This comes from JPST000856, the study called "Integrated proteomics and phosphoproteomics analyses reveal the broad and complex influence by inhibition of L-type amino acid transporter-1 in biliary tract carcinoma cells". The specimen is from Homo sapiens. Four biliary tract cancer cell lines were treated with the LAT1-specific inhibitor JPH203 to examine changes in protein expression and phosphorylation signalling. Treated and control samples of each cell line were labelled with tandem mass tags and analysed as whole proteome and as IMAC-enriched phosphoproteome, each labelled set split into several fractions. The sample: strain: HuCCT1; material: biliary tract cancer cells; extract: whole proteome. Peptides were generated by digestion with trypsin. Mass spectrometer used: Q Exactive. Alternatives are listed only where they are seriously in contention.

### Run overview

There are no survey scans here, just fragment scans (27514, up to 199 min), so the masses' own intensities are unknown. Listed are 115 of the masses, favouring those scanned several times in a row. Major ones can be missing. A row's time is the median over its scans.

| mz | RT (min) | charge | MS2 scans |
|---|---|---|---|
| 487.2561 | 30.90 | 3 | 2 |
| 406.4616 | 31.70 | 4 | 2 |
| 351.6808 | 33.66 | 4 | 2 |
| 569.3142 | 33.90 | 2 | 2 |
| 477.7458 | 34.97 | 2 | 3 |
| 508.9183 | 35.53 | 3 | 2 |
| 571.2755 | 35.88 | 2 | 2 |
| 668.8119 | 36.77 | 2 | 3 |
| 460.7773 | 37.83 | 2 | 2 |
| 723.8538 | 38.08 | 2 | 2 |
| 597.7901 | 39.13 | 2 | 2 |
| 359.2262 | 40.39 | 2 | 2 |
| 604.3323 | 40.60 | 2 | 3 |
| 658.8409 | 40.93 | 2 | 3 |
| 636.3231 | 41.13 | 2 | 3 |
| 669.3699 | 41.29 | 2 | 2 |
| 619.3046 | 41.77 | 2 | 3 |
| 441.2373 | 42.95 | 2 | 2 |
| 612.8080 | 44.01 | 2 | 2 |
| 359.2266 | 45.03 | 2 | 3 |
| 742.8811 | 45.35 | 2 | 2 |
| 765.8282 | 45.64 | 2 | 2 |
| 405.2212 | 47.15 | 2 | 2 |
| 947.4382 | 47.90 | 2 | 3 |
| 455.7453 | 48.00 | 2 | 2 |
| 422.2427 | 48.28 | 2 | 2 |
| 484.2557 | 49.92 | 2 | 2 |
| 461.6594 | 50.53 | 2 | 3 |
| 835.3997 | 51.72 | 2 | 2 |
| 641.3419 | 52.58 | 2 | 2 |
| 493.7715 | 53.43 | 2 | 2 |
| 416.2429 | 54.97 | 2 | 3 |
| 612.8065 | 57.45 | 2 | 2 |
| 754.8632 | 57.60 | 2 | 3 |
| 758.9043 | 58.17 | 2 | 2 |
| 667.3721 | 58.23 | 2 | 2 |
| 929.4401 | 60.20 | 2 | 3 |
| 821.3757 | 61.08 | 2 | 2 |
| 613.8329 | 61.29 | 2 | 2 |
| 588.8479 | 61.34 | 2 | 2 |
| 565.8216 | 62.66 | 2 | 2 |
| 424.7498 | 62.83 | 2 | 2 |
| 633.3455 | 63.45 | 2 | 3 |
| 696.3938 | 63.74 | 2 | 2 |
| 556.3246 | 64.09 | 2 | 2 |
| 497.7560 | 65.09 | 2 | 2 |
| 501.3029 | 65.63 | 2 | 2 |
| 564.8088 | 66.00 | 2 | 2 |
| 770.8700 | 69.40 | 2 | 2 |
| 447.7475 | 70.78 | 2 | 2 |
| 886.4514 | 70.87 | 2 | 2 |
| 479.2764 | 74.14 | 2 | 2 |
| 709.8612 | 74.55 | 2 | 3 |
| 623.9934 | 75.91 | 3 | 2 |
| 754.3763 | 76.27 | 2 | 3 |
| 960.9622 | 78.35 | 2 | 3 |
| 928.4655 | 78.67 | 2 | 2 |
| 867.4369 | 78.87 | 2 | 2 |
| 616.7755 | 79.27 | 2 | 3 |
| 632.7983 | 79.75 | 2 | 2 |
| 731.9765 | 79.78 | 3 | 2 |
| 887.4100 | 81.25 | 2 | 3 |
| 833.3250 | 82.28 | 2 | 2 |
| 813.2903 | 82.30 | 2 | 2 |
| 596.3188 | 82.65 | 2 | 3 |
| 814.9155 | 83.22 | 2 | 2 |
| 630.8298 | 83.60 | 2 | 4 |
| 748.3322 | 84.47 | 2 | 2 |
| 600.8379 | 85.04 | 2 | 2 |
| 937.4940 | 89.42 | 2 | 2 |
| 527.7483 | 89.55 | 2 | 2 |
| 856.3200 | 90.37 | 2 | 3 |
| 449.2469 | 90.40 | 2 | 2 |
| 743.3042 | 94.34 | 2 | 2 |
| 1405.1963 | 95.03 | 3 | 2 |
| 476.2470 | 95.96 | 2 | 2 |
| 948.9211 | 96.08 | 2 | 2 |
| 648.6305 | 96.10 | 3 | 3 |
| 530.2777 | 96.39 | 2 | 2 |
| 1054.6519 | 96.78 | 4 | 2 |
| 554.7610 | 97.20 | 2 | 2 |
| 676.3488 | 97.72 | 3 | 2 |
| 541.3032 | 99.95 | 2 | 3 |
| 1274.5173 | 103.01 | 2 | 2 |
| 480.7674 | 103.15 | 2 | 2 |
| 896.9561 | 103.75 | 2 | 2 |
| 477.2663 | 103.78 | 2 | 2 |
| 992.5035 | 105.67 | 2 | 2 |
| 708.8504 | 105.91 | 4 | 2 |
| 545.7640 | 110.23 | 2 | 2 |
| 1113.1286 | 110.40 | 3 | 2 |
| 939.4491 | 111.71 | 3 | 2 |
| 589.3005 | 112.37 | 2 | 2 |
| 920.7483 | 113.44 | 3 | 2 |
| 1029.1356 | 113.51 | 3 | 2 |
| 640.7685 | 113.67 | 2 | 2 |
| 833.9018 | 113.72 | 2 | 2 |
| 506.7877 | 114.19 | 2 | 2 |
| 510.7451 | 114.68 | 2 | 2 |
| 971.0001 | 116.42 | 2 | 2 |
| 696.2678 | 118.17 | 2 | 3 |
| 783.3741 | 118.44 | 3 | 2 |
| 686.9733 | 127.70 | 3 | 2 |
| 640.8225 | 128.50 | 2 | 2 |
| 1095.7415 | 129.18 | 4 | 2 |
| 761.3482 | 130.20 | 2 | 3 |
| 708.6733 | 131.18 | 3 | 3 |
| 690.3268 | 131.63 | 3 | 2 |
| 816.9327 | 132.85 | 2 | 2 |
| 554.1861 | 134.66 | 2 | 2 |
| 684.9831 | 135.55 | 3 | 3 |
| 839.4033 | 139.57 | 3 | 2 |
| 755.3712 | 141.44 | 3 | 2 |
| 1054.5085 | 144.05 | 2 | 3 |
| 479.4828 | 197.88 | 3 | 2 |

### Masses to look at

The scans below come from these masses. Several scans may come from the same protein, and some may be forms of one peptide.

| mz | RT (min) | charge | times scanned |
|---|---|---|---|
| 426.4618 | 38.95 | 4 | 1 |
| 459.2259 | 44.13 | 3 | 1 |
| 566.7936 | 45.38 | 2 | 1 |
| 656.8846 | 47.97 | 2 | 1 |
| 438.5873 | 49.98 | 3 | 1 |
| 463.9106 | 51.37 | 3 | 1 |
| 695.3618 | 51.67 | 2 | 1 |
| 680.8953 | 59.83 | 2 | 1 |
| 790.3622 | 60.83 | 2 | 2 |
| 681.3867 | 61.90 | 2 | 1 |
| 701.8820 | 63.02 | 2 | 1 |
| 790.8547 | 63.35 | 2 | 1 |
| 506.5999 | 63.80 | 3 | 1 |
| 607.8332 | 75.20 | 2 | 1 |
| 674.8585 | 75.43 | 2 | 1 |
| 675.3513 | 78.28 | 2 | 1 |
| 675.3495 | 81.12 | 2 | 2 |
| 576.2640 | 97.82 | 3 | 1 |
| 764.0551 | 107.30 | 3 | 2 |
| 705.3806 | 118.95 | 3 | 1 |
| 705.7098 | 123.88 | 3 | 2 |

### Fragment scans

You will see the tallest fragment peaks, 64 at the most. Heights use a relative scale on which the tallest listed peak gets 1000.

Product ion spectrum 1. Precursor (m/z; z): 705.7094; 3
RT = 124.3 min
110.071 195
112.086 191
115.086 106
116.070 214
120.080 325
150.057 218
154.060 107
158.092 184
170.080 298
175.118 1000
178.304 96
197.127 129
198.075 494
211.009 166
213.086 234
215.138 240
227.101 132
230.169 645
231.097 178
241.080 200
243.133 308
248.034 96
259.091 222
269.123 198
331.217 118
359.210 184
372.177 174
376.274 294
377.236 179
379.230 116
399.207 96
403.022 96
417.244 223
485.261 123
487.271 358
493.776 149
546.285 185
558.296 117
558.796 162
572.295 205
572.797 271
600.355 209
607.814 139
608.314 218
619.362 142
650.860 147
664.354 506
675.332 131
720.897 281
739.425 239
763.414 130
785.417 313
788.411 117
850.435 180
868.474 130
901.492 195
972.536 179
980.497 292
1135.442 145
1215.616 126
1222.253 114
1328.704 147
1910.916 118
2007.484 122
Call: [+229.1629]-EQLRQ[+0.9840]EQ[+0.9840]ALLEEIER - 95%
Source protein: Plectin (PLEC, Q15149)
Assignments: immonium R-NH3 (112.086), y1-NH3 (158.092), y1 (175.118), whole tag (230.169), a1 (331.217), b1 (359.210), internal-LEE (372.177), y3 (417.244), internal-LLEE (485.261), b2 (487.271), y4 (546.285), b7++ (572.295), b7++ M+1 (572.797), b3 (600.355), b8++ (607.814), b9++ (664.354), y5 (675.332), b10++ (720.897), b4-NH3 (739.425), b11++ (785.417), y6 (788.411), b5-NH3 (868.474), y7 (901.492), y8 (972.536)

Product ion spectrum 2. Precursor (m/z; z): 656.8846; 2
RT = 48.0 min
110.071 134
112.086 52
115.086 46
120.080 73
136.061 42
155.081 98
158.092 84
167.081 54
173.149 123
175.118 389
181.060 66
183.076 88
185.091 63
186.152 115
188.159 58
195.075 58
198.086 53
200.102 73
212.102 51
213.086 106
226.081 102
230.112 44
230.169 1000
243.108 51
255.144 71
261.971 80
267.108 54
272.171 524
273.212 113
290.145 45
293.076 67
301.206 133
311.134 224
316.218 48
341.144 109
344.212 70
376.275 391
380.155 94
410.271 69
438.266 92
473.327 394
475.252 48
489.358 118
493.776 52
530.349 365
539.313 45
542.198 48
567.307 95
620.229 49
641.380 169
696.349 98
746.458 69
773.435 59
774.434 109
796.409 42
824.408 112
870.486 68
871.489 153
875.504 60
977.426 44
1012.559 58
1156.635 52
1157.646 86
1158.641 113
Call: [+229.1629]-AHEEQLK[+229.1629] - 99%
Source protein: Plectin (PLEC, Q15149)
Assignments: immonium H (110.071), whole tag (230.169), a1 (273.212), b1 (301.206), y1 (376.275), a2 (410.271), b2 (438.266), y2 (489.358), a3 (539.313), b3 (567.307), b4 (696.349), y4 (746.458), a5 (796.409), b5 (824.408), y5 (875.504), y6 (1012.559)

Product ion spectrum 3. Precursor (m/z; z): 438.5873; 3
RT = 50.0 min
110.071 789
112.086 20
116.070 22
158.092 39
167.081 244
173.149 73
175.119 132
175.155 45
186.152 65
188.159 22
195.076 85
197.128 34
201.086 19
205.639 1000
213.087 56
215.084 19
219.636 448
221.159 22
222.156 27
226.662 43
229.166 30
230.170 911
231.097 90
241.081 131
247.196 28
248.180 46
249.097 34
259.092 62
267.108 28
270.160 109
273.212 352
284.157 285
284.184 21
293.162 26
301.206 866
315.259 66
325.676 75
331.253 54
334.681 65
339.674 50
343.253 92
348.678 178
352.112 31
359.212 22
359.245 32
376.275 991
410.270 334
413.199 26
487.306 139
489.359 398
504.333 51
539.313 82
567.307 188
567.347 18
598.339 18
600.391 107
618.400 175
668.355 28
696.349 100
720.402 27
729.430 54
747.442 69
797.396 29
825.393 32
Relative to scan 2, the neutral mass is about 0.99 Da heavier. Shared peaks include that scan's b1, b3, b4, y1 and y2. Shifted by that mass: that scan's b5 to 825.393, y4 to 747.442.
Call: [+229.1629]-AHEEQ[+0.9840]LK[+229.1629] - 99%
Source protein: Plectin (PLEC, Q15149)
Assignments: immonium H (110.071), b2++ (219.636), whole tag (230.170), internal-EE-CO (231.097), internal-EE-H2O (241.081), internal-HE-H2O (249.097), internal-EE (259.092), internal-HE (267.108), a1 (273.212), b3++ (284.157), b1 (301.206), b4-H2O++ (339.674), b4++ (348.678), y1-NH3 (359.245), y1 (376.275), a2 (410.270), b5++ (413.199), y2 (489.359), a3 (539.313), b3 (567.307), y3-H2O (600.391), y3 (618.400), a4 (668.355), b4 (696.349), y4-H2O (729.430), y4 (747.442), a5 (797.396), b5 (825.393)

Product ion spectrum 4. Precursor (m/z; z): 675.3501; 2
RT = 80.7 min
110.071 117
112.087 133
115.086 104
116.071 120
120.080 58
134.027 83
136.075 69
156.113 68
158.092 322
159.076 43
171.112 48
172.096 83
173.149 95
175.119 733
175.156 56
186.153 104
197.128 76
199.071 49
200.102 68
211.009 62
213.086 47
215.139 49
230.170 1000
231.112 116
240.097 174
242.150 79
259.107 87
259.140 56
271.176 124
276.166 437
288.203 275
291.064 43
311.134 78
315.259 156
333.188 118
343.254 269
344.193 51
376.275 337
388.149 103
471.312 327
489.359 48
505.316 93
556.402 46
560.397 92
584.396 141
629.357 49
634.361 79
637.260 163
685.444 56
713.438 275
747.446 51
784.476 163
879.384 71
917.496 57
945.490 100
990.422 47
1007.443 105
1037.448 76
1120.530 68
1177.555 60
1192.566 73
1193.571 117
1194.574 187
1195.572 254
Call: unknown

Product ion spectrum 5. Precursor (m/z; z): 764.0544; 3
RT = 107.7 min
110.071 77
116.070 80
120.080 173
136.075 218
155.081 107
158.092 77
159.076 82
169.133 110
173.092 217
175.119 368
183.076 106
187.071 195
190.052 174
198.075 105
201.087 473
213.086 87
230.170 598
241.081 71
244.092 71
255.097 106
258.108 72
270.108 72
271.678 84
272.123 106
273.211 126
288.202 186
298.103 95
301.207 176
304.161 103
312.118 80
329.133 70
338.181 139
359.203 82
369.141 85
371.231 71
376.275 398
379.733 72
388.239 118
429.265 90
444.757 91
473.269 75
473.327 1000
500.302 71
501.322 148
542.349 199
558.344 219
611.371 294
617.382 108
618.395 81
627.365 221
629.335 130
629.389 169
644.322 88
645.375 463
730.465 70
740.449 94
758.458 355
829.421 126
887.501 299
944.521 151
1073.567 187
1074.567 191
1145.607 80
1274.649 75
Call: [+229.1629]-AQAEAQ[+0.9840]Q[+0.9840]PTFDALRDELR - 70%; else [+229.1629]-AQAEAQ[+0.9840]QPTFDALRDELR isolated at M+1 - 5%; else other - 25%
Source protein: Plectin (PLEC, Q15149), if the peptide is right
Assignments, taking the likeliest candidate: immonium F (120.080), y1-NH3 (158.092), y1 (175.119), whole tag (230.170), a1 (273.211), y2 (288.202), b1 (301.207), b2 (429.265), b3 (500.302), b6 (829.421)

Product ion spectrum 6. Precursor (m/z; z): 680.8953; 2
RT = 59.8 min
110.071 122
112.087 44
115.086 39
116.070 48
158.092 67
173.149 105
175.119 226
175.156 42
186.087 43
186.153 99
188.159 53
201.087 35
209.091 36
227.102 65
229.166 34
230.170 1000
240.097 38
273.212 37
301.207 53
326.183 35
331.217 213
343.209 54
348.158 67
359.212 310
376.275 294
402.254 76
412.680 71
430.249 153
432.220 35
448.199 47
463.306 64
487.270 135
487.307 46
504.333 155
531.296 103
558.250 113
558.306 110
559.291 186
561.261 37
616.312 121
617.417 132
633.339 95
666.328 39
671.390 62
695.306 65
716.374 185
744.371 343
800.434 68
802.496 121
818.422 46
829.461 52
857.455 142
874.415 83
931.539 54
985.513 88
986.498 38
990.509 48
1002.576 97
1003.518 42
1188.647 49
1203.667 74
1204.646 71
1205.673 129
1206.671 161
Call: [+229.1629]-EAEGQLQK[+229.1629] - 99%
Source protein: Plectin (PLEC, Q15149)
Assignments: whole tag (230.170), a1 (331.217), b1 (359.212), y1 (376.275), a2 (402.254), b2 (430.249), y2-NH3 (487.307), y2 (504.333), a3 (531.296), b3 (559.291), b4 (616.312), y3 (617.417), a5 (716.374), b5 (744.371), y5 (802.496), a6 (829.461), b6 (857.455), y6 (931.539), b7 (985.513), y7 (1002.576)

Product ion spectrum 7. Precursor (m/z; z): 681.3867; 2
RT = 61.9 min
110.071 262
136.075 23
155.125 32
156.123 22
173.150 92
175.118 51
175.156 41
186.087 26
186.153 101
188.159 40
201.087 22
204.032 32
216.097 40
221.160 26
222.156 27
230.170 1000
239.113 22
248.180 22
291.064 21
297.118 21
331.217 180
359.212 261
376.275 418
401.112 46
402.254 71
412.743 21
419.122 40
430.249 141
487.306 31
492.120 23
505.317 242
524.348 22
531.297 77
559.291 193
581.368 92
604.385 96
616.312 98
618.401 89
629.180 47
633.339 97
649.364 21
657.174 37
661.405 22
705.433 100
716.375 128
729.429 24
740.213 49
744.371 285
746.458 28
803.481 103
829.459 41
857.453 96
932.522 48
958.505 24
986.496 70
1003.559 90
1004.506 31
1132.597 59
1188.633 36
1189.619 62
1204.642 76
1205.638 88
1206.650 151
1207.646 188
Against scan 6, this peptide measures about 0.98 Da heavier. Shared peaks include that scan's b1, b2, b3, b4, b5, b6 and y1. Shifted by that mass: scan 6's b7 to 986.496, y2 to 505.317, y3 to 618.401, y5 to 803.481, y6 to 932.522.
Call: [+229.1629]-EAEGQLQ[+0.9840]K[+229.1629] - 99%
Source protein: Plectin (PLEC, Q15149)
Assignments: internal-GQ (186.087), internal-AE (201.087), whole tag (230.170), a1 (331.217), b1 (359.212), y1 (376.275), a2 (402.254), b2 (430.249), y2-H2O (487.306), y2 (505.317), a3 (531.297), b3 (559.291), b4 (616.312), y3 (618.401), a5 (716.375), y4-NH3 (729.429), b5 (744.371), y4 (746.458), y5 (803.481), a6 (829.459), b6 (857.453), y6 (932.522), a7 (958.505), b7 (986.496), y7 (1003.559)

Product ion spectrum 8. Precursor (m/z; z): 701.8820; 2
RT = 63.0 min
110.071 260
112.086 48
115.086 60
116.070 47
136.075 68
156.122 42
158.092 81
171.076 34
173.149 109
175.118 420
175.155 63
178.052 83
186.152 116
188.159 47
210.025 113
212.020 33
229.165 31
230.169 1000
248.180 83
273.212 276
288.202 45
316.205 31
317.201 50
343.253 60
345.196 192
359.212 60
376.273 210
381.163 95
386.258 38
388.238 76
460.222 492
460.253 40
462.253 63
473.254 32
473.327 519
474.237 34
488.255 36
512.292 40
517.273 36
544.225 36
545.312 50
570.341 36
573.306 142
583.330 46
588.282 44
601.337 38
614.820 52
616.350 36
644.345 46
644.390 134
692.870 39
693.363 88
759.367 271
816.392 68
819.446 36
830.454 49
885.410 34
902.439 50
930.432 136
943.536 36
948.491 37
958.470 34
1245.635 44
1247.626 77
Call: [+229.1629]-DDIADGNPK[+229.1629] - 99%
Source protein: Plectin (PLEC, Q15149)
Assignments: whole tag (230.169), a1 (317.201), b1 (345.196), y1 (376.273), b2 (460.222), y2 (473.327), a3 (545.312), y3-NH3 (570.341), b3 (573.306), a4 (616.350), b4 (644.345), y4 (644.390), precursor-H2O++ (692.870), precursor-NH3++ (693.363), b5 (759.367), b6 (816.392), y6 (830.454), a7 (902.439), b7 (930.432), y7 (943.536)

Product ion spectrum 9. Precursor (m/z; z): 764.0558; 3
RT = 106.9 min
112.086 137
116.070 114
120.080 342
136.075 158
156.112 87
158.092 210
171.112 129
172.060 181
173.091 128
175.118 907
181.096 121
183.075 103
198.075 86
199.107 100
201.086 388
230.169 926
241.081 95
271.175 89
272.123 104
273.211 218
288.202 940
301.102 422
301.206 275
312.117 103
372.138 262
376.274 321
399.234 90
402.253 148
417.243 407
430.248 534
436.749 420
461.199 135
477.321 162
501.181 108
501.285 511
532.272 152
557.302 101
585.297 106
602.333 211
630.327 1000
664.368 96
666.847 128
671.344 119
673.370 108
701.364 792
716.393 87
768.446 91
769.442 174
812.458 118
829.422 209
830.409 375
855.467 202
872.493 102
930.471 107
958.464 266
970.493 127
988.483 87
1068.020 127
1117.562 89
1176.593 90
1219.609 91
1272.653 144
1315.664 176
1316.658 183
Call: [+229.1629]-AQ[+0.9840]AEAQ[+0.9840]QPTFDALRDELR - 50%; else [+229.1629]-AQ[+0.9840]AEAQQ[+0.9840]PTFDALRDELR - 50%
Source protein: Plectin (PLEC, Q15149)
Assignments, taking the likeliest candidate: immonium R-NH3 (112.086), immonium F (120.080), y1-NH3 (158.092), internal-PT-CO (171.112), internal-Q[+0.9840]A-CO (173.091), y1 (175.118), internal-PT-H2O (181.096), internal-PT (199.107), internal-Q[+0.9840]A (201.086), whole tag (230.169), y2-NH3 (271.175), internal-AEA (272.123), a1 (273.211), y2 (288.202), b1 (301.206), y3-H2O (399.234), a2 (402.253), y3 (417.243), b2 (430.248), y7++ (436.749), internal-PTFD (461.199), b3 (501.285), y4 (532.272), a4 (602.333), b4 (630.327), y11++ (666.847), y5-NH3 (671.344), a5 (673.370), b5 (701.364), b6 (830.409), y7-NH3 (855.467), y7 (872.493), a7 (930.471), b7 (958.464), y8-NH3 (970.493), y9-NH3 (1117.562), y11-NH3 (1315.664), y11-NH3 M+1 (1316.658)

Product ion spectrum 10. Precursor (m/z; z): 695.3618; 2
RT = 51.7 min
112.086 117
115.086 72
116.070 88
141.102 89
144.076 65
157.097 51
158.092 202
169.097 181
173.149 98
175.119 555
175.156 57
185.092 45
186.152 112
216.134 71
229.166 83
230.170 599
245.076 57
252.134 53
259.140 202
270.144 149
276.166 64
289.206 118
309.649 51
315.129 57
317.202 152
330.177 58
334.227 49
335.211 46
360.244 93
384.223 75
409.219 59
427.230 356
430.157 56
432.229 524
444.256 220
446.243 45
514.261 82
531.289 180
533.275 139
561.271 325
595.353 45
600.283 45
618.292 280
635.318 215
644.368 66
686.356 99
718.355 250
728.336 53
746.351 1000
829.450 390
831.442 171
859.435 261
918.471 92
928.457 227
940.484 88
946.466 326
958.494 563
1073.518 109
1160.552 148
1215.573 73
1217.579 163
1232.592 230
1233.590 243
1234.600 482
Call: [+229.1629]-SDEGQLSPATR - 99%
Source protein: Plectin (PLEC, Q15149)
Assignments: immonium R-NH3 (112.086), internal-PA-CO (141.102), internal-SP-CO (157.097), y1-NH3 (158.092), internal-PA (169.097), y1 (175.119), internal-SP (185.092), whole tag (230.170), internal-DE (245.076), internal-PAT-H2O (252.134), y2-NH3 (259.140), internal-PAT (270.144), y2 (276.166), a1 (289.206), internal-EGQ (315.129), b1 (317.202), y3-NH3 (330.177), y4-NH3 (427.230), internal-DEGQ (430.157), b2 (432.229), y4 (444.256), y5-NH3 (514.261), y5 (531.289), a3 (533.275), b3 (561.271), b4-H2O (600.283), b4 (618.292), y6 (644.368), precursor-H2O++ (686.356), a5 (718.355), b5-H2O (728.336), b5 (746.351), y8 (829.450), a6 (831.442), b6 (859.435), a7 (918.471), b7-H2O (928.457), y9-H2O (940.484), b7 (946.466), y9 (958.494), y10 (1073.518)

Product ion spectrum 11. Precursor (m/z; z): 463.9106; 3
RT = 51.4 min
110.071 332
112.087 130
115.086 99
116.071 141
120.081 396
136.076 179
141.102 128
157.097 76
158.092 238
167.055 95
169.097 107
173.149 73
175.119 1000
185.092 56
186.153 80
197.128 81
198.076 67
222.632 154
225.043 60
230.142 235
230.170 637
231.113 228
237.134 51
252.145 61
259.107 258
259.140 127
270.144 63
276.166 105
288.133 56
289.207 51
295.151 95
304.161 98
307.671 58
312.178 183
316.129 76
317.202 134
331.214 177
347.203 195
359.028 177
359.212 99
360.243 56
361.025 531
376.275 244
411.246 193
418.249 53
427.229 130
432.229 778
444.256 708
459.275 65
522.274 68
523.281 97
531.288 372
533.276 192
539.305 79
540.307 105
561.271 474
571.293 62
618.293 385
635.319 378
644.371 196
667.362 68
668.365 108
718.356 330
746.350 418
Same neutral mass as scan 10, at another charge and at about the same time. The peaks in common include that scan's b3, b4, b5, y1, y2, y4, y5 and y6.
Call: [+229.1629]-SDEGQLSPATR - 99%
Source protein: Plectin (PLEC, Q15149)
Assignments: immonium R-NH3 (112.087), internal-PA-CO (141.102), internal-SP-CO (157.097), y1-NH3 (158.092), internal-PA (169.097), y1 (175.119), internal-SP (185.092), y4++ (222.632), whole tag (230.170), y2-NH3 (259.140), internal-PAT (270.144), y2 (276.166), a1 (289.207), b1 (317.202), y3 (347.203), y4-NH3 (427.229), b2 (432.229), y4 (444.256), y5 (531.288), a3 (533.276), b3 (561.271), b4 (618.293), y6 (644.371), a5 (718.356), b5 (746.350)

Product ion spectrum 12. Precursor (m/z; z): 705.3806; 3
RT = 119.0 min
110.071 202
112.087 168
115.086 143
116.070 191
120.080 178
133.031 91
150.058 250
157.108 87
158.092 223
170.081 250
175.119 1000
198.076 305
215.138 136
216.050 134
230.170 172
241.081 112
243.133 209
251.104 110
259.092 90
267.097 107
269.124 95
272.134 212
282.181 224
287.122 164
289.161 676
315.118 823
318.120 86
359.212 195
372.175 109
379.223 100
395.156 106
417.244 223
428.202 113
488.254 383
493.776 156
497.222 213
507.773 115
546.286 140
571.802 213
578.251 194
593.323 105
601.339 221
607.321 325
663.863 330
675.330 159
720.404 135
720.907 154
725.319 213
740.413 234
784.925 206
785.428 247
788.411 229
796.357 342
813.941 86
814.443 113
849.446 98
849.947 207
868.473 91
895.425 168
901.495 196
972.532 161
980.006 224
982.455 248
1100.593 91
Against scan 1, the neutral mass is about 0.99 Da lighter. The peaks in common include that scan's b1, y1, y3, y4, y5, y6, y7 and y8. Shifted by that mass, divided by the ion's charge: that scan's b7++ to 571.802, b8++ to 607.321, b9++ to 663.863, b10++ to 720.404, b11++ to 784.925.
Call: [+229.1629]-EQ[+0.9840]LRQEQALLEEIER - 99%
Source protein: Plectin (PLEC, Q15149)
Assignments: immonium R-NH3 (112.087), y1-H2O (157.108), y1-NH3 (158.092), y1 (175.119), whole tag (230.170), b1 (359.212), internal-LEE (372.175), b4++ (379.223), y3 (417.244), b2 (488.254), b6++ (507.773), y4 (546.286), b7++ (571.802), b3 (601.339), b8++ (607.321), b9++ (663.863), y5 (675.330), b10++ (720.404), b10++ M+1 (720.907), b4-NH3 (740.413), b11++ (784.925), b11++ M+1 (785.428), y6 (788.411), y13++ (813.941), y13++ M+1 (814.443), b12++ (849.446), b5-NH3 (868.473), y7 (901.495), y8 (972.532), y9 (1100.593)

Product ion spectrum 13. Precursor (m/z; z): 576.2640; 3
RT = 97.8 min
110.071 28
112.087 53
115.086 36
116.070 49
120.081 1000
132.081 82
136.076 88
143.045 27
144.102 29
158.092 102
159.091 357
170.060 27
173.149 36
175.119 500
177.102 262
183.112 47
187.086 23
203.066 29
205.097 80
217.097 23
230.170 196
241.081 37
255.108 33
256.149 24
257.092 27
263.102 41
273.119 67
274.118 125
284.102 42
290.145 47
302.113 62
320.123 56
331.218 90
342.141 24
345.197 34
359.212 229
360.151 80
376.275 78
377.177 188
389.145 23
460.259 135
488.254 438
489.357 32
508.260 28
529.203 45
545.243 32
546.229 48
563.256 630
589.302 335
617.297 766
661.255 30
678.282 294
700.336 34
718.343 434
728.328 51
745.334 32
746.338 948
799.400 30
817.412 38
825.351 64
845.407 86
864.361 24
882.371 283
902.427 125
Call: [+229.1629]-EEEEVGFDWSDR - 99%
Source protein: Plectin (PLEC, Q15149)
Assignments: immonium R-NH3 (112.087), immonium F (120.081), y1-NH3 (158.092), immonium W (159.091), y1 (175.119), internal-GF-CO (177.102), internal-SD (203.066), internal-GF (205.097), whole tag (230.170), internal-FD (263.102), y2-NH3 (273.119), internal-WS (274.118), y2 (290.145), internal-DW (302.113), internal-GFD (320.123), a1 (331.218), b1 (359.212), y3-NH3 (360.151), y3 (377.177), internal-DWS (389.145), a2 (460.259), b2 (488.254), y4-H2O (545.243), y4-NH3 (546.229), y4 (563.256), a3 (589.302), b3 (617.297), y5-NH3 (661.255), y5 (678.282), a4 (718.343), b4-H2O (728.328), b4 (746.338), a5 (817.412), y6 (825.351), b5 (845.407), y7-H2O (864.361), y7 (882.371), b6 (902.427)

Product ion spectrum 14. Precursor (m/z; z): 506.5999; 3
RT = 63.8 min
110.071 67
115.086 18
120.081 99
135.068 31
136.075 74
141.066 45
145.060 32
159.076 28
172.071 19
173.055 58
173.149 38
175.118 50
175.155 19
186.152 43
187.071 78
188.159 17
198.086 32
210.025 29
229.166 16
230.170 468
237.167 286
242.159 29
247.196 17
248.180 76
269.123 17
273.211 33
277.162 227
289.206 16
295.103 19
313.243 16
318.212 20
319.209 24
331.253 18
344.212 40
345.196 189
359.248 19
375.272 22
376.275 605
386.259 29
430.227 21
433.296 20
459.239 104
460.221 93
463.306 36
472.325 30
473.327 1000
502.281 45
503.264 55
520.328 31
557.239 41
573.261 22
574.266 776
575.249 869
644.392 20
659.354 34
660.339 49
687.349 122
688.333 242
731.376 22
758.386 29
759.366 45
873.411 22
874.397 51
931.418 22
Relative to scan 8, this peptide measures about 115.03 Da heavier. Shared peaks include that scan's y1, y2 and y4. Shifted by that mass: that scan's b1 to 460.221 (b2 here), b2 to 575.249 (b3 here), b3 to 688.333 (b4 here), b4 to 759.366 (b5 here), b5 to 874.397 (b6 here).
Call: [+229.1629]-N[+0.9840]DDIADGNPK[+229.1629] - 98%
Source protein: Plectin (PLEC, Q15149)
Assignments: internal-DG-CO (145.060), internal-AD-CO (159.076), internal-GN (172.071), internal-DG (173.055), internal-AD (187.071), whole tag (230.170), y2++ (237.167), internal-GNP (269.123), b1 (345.196), y1-NH3 (359.248), y1 (376.275), b2 (460.221), y2 (473.327), b3-H2O (557.239), b3 (575.249), y4 (644.392), a4 (660.339), b4 (688.333), a5 (731.376), b5 (759.366), b6 (874.397), b7 (931.418)

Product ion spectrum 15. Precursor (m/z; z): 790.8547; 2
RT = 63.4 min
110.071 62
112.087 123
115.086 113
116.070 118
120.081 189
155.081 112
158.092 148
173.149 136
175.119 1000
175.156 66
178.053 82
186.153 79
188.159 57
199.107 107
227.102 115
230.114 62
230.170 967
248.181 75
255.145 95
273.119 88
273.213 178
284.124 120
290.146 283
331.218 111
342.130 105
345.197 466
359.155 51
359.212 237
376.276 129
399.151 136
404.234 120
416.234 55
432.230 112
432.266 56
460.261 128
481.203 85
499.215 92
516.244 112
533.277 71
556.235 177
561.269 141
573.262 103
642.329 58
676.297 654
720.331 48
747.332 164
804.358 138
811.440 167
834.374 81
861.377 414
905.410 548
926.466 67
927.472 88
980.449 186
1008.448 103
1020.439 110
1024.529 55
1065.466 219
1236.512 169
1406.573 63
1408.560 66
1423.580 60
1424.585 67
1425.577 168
Call: [+229.1629]-DSQ[+0.9840]DAGGFGPEDR - 99%
Source protein: Plectin (PLEC, Q15149)
Assignments: immonium R-NH3 (112.087), immonium F (120.081), internal-GP (155.081), y1-NH3 (158.092), y1 (175.119), internal-PE-CO (199.107), internal-PE (227.102), whole tag (230.170), y2-NH3 (273.119), internal-GPE (284.124), y2 (290.146), internal-PED (342.130), b1 (345.197), internal-GPED (399.151), a2 (404.234), b2 (432.230), y4-NH3 (499.215), y4 (516.244), a3 (533.277), y5-NH3 (556.235), b3 (561.269), y5 (573.262), b4 (676.297), y6 (720.331), b5 (747.332), b6 (804.358), y8 (834.374), b7 (861.377), y9 (905.410), a8 (980.449), b8 (1008.448), y10 (1020.439), b9 (1065.466), y12 (1236.512)

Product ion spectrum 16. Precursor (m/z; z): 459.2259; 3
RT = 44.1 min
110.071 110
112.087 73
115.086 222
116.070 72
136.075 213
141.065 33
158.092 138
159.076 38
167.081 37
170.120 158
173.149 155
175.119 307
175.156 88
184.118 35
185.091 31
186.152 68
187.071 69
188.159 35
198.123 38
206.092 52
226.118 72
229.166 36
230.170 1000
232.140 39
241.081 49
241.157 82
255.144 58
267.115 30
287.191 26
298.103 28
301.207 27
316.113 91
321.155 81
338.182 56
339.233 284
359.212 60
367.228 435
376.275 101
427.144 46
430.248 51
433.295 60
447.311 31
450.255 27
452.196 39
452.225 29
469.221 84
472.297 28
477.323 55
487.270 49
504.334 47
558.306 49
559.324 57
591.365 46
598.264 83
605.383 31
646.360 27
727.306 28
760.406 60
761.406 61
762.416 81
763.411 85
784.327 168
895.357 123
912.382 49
Call: [+229.1629]-HPQGEQ[+0.9840]MYR - 99%
Source protein: Plectin (PLEC, Q15149)
Assignments: immonium H (110.071), immonium R-NH3 (112.087), immonium Y (136.075), y1-NH3 (158.092), y1 (175.119), b1++ (184.118), whole tag (230.170), internal-GEQ[+0.9840]-H2O (298.103), internal-GEQ[+0.9840] (316.113), y2-NH3 (321.155), y2 (338.182), a1 (339.233), b1 (367.228), y3-NH3 (452.196), y3 (469.221), y4 (598.264), y5 (727.306), y6 (784.327), y7-NH3 (895.357), y7 (912.382)

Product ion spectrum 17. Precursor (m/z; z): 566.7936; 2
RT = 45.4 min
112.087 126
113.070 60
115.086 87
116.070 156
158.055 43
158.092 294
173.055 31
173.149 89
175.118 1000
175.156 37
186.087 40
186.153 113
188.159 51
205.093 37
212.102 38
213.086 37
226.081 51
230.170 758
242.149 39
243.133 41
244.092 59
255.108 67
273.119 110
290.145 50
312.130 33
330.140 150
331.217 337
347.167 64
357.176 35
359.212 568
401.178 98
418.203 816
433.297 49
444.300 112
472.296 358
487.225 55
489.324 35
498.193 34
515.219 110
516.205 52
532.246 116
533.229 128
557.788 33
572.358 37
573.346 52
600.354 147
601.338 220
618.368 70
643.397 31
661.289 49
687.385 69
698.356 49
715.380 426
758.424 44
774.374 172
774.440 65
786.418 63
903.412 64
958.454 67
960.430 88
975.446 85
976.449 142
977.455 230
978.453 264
Call: [+229.1629]-ELQN[+0.9840]AGDR - 95%
Source protein: Plectin (PLEC, Q15149)
Assignments: immonium R-NH3 (112.087), y1-NH3 (158.092), internal-GD (173.055), y1 (175.118), whole tag (230.170), internal-LQ (242.149), internal-QN[+0.9840] (244.092), y2-NH3 (273.119), y2 (290.145), y3-NH3 (330.140), a1 (331.217), y3 (347.167), internal-LQN[+0.9840] (357.176), b1 (359.212), y4-NH3 (401.178), y4 (418.203), a2 (444.300), b2 (472.296), y5-H2O (515.219), y5-NH3 (516.205), y5 (533.229), precursor-H2O++ (557.788), a3 (572.358), b3 (600.354), y6 (661.289), a4 (687.385), b4-NH3 (698.356), b4 (715.380), a5 (758.424), y7 (774.374), b5 (786.418)

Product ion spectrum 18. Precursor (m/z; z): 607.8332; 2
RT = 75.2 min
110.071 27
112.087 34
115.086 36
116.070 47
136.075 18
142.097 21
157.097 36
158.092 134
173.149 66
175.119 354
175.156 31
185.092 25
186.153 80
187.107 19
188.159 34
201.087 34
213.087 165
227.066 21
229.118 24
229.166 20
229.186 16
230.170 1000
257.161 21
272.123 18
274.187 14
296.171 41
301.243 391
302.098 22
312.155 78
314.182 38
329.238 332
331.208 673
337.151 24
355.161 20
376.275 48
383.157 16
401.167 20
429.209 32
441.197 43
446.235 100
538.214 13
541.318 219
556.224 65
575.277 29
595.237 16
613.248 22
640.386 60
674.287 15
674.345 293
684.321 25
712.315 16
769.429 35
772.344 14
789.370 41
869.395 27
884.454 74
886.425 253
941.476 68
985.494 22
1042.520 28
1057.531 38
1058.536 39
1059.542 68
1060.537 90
Call: [+229.1629]-VPDVQ[+0.9840]DGVR - 99%
Source protein: Plectin (PLEC, Q15149)
Assignments: immonium R-NH3 (112.087), internal-GV (157.097), y1-NH3 (158.092), y1 (175.119), internal-PD-CO (185.092), internal-PD (213.087), internal-VQ[+0.9840] (229.118), whole tag (230.170), y2-NH3 (257.161), internal-DGV (272.123), y2 (274.187), a1 (301.243), internal-Q[+0.9840]DG (302.098), internal-PDV (312.155), y3-NH3 (314.182), b1 (329.238), y3 (331.208), internal-VQ[+0.9840]DG (401.167), y4-NH3 (429.209), internal-PDVQ[+0.9840] (441.197), y4 (446.235), b3 (541.318), internal-PDVQ[+0.9840]D (556.224), y5 (575.277), internal-PDVQ[+0.9840]DG (613.248), b4 (640.386), y6 (674.345), b5 (769.429), y7-NH3 (772.344), y7 (789.370), y8-NH3 (869.395), b6 (884.454), y8 (886.425), b7 (941.476)

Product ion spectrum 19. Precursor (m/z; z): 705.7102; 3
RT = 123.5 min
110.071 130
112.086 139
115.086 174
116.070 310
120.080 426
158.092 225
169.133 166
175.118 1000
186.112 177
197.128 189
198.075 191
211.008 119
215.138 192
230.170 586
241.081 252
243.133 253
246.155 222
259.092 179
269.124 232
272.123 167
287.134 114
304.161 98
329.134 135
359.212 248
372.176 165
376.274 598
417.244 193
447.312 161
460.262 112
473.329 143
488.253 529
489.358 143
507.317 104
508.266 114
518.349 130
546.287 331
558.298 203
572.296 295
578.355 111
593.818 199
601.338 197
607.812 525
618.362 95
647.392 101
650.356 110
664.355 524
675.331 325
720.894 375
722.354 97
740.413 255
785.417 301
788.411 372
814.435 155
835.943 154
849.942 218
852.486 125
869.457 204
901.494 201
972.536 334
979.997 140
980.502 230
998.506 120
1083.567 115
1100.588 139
The same precursor as scan 1. A modification may sit on another residue here, which would move the fragments between the two sites. The peaks in common include that scan's b11++, y1, y3, y4, y5, y6, y7 and y8.
Call: [+229.1629]-EQ[+0.9840]LRQ[+0.9840]EQALLEEIER - 99%
Source protein: Plectin (PLEC, Q15149)
Assignments: immonium R-NH3 (112.086), y1-NH3 (158.092), y1 (175.118), internal-Q[+0.9840]L-CO (215.138), whole tag (230.170), internal-Q[+0.9840]E-H2O (241.081), internal-Q[+0.9840]L (243.133), internal-Q[+0.9840]E (259.092), y2-NH3 (287.134), y2 (304.161), b1 (359.212), internal-LEE (372.176), y3 (417.244), a2 (460.262), b2 (488.253), b6++ (508.266), y4 (546.287), b7++ (572.296), b3 (601.338), b8++ (607.812), b9++ (664.355), y5 (675.331), b10++ (720.894), b4-NH3 (740.413), b11++ (785.417), y6 (788.411), y13++ (814.435), b12++ (849.942), b5-NH3 (869.457), y7 (901.494), y8 (972.536), b6-NH3 (998.506), y9-NH3 (1083.567), y9 (1100.588)

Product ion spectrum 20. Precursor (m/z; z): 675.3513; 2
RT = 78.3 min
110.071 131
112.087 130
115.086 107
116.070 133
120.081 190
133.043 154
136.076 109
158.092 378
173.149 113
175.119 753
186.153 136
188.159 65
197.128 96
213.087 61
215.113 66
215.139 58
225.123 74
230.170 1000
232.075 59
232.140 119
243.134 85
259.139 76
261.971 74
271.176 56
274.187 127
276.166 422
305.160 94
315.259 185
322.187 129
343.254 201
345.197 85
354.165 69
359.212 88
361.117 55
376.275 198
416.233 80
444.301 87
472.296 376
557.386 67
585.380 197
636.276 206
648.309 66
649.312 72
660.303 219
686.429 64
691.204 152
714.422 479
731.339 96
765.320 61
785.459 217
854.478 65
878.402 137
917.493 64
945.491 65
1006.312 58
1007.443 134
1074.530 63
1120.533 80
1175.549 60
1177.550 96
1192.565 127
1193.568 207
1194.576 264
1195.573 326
Call: [+229.1629]-LQ[+0.9840]LEAC[+57.0215]ETR - 99%
Source protein: Plectin (PLEC, Q15149)
Assignments: immonium R-NH3 (112.087), immonium C(cam) (133.043), y1-NH3 (158.092), y1 (175.119), internal-Q[+0.9840]L-CO (215.139), whole tag (230.170), internal-AC[+57.0215] (232.075), internal-Q[+0.9840]L (243.134), y2-NH3 (259.139), y2 (276.166), a1 (315.259), b1 (343.254), internal-EAC[+57.0215] (361.117), a2 (444.301), b2 (472.296), a3 (557.386), b3 (585.380), y5 (636.276), a4 (686.429), b4 (714.422), y6 (765.320), b5 (785.459), y7 (878.402), a6 (917.493), b6 (945.491), y8 (1007.443), b7 (1074.530)

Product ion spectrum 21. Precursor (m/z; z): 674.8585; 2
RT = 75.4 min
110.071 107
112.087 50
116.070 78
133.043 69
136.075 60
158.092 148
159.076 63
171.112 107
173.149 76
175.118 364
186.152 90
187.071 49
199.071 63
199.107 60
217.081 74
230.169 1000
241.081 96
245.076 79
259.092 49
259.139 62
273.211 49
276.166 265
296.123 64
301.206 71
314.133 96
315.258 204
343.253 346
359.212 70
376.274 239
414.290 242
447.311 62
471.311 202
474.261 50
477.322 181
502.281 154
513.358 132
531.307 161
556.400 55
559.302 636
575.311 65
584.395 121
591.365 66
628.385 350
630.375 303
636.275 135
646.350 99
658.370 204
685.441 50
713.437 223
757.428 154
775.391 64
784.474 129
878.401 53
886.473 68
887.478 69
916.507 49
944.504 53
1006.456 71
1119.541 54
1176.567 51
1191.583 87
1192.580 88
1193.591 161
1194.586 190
Compared with scan 20, the neutral mass is about 0.99 Da lighter. The peaks in common include that scan's b1, y1, y2, y5 and y7. Moved by the same mass: that scan's b2 to 471.311, b3 to 584.395, b4 to 713.437, b5 to 784.474, b6 to 944.504.
Call: [+229.1629]-LQLEAC[+57.0215]ETR - 99%
Source protein: Plectin (PLEC, Q15149)
Assignments: immonium R-NH3 (112.087), immonium C(cam) (133.043), y1-NH3 (158.092), y1 (175.118), whole tag (230.169), y2-NH3 (259.139), y2 (276.166), a1 (315.258), b1 (343.253), b2 (471.311), a3 (556.400), b3 (584.395), y5 (636.275), a4 (685.441), b4 (713.437), b5 (784.474), y7 (878.401), a6 (916.507), b6 (944.504), y8 (1006.456)
Probably co-isolated: [+229.1629]-LAVDEEENADNNTK[+229.1629] (3+, m/z 674.01): y1 (376.274), b2 (414.290), y2 (477.322), b3 (513.358), y3 (591.365), b4 (628.385), b5 (757.428), b6 (886.473)

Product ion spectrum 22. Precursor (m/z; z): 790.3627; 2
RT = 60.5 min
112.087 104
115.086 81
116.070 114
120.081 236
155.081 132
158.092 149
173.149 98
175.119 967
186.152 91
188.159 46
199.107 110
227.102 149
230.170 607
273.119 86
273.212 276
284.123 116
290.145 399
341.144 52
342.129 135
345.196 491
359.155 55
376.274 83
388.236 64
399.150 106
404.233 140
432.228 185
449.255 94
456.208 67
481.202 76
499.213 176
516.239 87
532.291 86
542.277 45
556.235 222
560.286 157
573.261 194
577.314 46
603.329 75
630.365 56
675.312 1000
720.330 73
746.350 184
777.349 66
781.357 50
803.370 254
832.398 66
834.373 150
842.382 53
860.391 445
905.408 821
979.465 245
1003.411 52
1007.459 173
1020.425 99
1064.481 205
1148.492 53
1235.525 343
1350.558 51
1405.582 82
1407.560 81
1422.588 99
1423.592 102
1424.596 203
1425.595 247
Compared with scan 15, this peptide measures about 0.98 Da lighter. The peaks in common include that scan's b2, y1, y2, y4, y5, y6, y8 and y9. Moved by the same mass: that scan's b3 to 560.286, b4 to 675.312, b5 to 746.350, b6 to 803.370, b7 to 860.391.
Call: [+229.1629]-DSQDAGGFGPEDR - 99%
Source protein: Plectin (PLEC, Q15149)
Assignments: immonium R-NH3 (112.087), immonium F (120.081), internal-GP (155.081), y1-NH3 (158.092), y1 (175.119), internal-PE-CO (199.107), internal-PE (227.102), whole tag (230.170), y2-NH3 (273.119), internal-GPE (284.123), y2 (290.145), internal-PED (342.129), b1 (345.196), internal-GPED (399.150), a2 (404.233), b2 (432.228), y4-NH3 (499.213), y4 (516.239), a3 (532.291), b3-H2O (542.277), y5-NH3 (556.235), b3 (560.286), y5 (573.261), b4 (675.312), y6 (720.330), b5 (746.350), y7 (777.349), precursor-H2O++ (781.357), b6 (803.370), a7 (832.398), y8 (834.373), b7-H2O (842.382), b7 (860.391), y9 (905.408), a8 (979.465), y10-NH3 (1003.411), b8 (1007.459), b9 (1064.481), y11 (1148.492), y12 (1235.525)

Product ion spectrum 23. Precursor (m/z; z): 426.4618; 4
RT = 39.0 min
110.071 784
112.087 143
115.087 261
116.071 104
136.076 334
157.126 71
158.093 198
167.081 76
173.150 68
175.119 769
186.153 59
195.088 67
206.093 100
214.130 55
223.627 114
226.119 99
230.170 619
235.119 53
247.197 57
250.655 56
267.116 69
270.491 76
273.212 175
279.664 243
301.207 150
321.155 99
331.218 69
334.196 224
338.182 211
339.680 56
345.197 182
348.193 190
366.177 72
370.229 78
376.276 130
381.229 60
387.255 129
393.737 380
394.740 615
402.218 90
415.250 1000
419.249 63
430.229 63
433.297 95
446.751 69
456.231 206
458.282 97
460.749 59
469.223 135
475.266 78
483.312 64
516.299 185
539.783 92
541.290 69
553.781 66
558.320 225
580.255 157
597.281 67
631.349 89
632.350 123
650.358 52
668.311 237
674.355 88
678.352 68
Against scan 16, this peptide measures about 327.16 Da heavier. The peaks in common include scan 16's y1, y2 and y3.
Call: [+229.1629]-DGRHPQGEQMYR - 99%
Source protein: Plectin (PLEC, Q15149)
Assignments: immonium H (110.071), immonium R-NH3 (112.087), immonium Y (136.076), y1-NH3 (158.093), y1 (175.119), whole tag (230.170), b3++ (279.664), y2-NH3 (321.155), y2 (338.182), b4-NH3++ (339.680), b1 (345.197), b4++ (348.193), b2 (402.218), b6++ (460.749), y3 (469.223), b3-NH3 (541.290), b8++ (553.781), b3 (558.320), y4-NH3 (580.255), y4 (597.281), b4-NH3 (678.352)

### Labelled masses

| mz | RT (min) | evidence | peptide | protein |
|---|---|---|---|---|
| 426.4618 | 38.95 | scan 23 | [+229.1629]-DGRHPQGEQMYR | PLEC |
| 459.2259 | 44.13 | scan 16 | [+229.1629]-HPQGEQ[+0.9840]MYR | PLEC |
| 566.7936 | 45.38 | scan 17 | [+229.1629]-ELQN[+0.9840]AGDR | PLEC |
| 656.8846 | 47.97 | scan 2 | [+229.1629]-AHEEQLK[+229.1629] | PLEC |
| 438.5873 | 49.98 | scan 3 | [+229.1629]-AHEEQ[+0.9840]LK[+229.1629] | PLEC |
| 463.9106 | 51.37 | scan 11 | [+229.1629]-SDEGQLSPATR | PLEC |
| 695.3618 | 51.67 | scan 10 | [+229.1629]-SDEGQLSPATR | PLEC |
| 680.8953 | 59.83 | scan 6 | [+229.1629]-EAEGQLQK[+229.1629] | PLEC |
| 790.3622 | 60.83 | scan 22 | [+229.1629]-DSQDAGGFGPEDR | PLEC |
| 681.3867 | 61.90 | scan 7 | [+229.1629]-EAEGQLQ[+0.9840]K[+229.1629] | PLEC |
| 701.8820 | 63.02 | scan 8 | [+229.1629]-DDIADGNPK[+229.1629] | PLEC |
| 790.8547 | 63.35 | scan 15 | [+229.1629]-DSQ[+0.9840]DAGGFGPEDR | PLEC |
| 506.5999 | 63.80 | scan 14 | [+229.1629]-N[+0.9840]DDIADGNPK[+229.1629] | PLEC |
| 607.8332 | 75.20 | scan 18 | [+229.1629]-VPDVQ[+0.9840]DGVR | PLEC |
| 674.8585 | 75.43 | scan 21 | [+229.1629]-LQLEAC[+57.0215]ETR | PLEC |
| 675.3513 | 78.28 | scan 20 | [+229.1629]-LQ[+0.9840]LEAC[+57.0215]ETR | PLEC |
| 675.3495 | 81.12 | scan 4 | no label | - |
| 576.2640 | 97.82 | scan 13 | [+229.1629]-EEEEVGFDWSDR | PLEC |
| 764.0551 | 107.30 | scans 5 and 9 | [+229.1629]-AQAEAQ[+0.9840]Q[+0.9840]PTFDALRDELR (uncertain) | PLEC, if the peptide is right |
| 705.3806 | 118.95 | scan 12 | [+229.1629]-EQ[+0.9840]LRQEQALLEEIER | PLEC |
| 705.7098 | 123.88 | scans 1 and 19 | [+229.1629]-EQ[+0.9840]LRQ[+0.9840]EQALLEEIER | PLEC |

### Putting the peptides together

- Scans 1, 2, 3, 6, 7, 8, 9, 10, 11, 12, 13, 14, 15, 16, 17, 18, 19, 20, 21, 22 and 23: 14 peptides of Plectin (PLEC, Q15149). These scans cover residues 259-268, 402-410, 598-609, 714-724, 773-784, 811-818, 870-877, 1076-1088, 1131-1139, 1244-1250, 1274-1291 and 1383-1397 of its 4684 residues. Scan 5 may belong here too.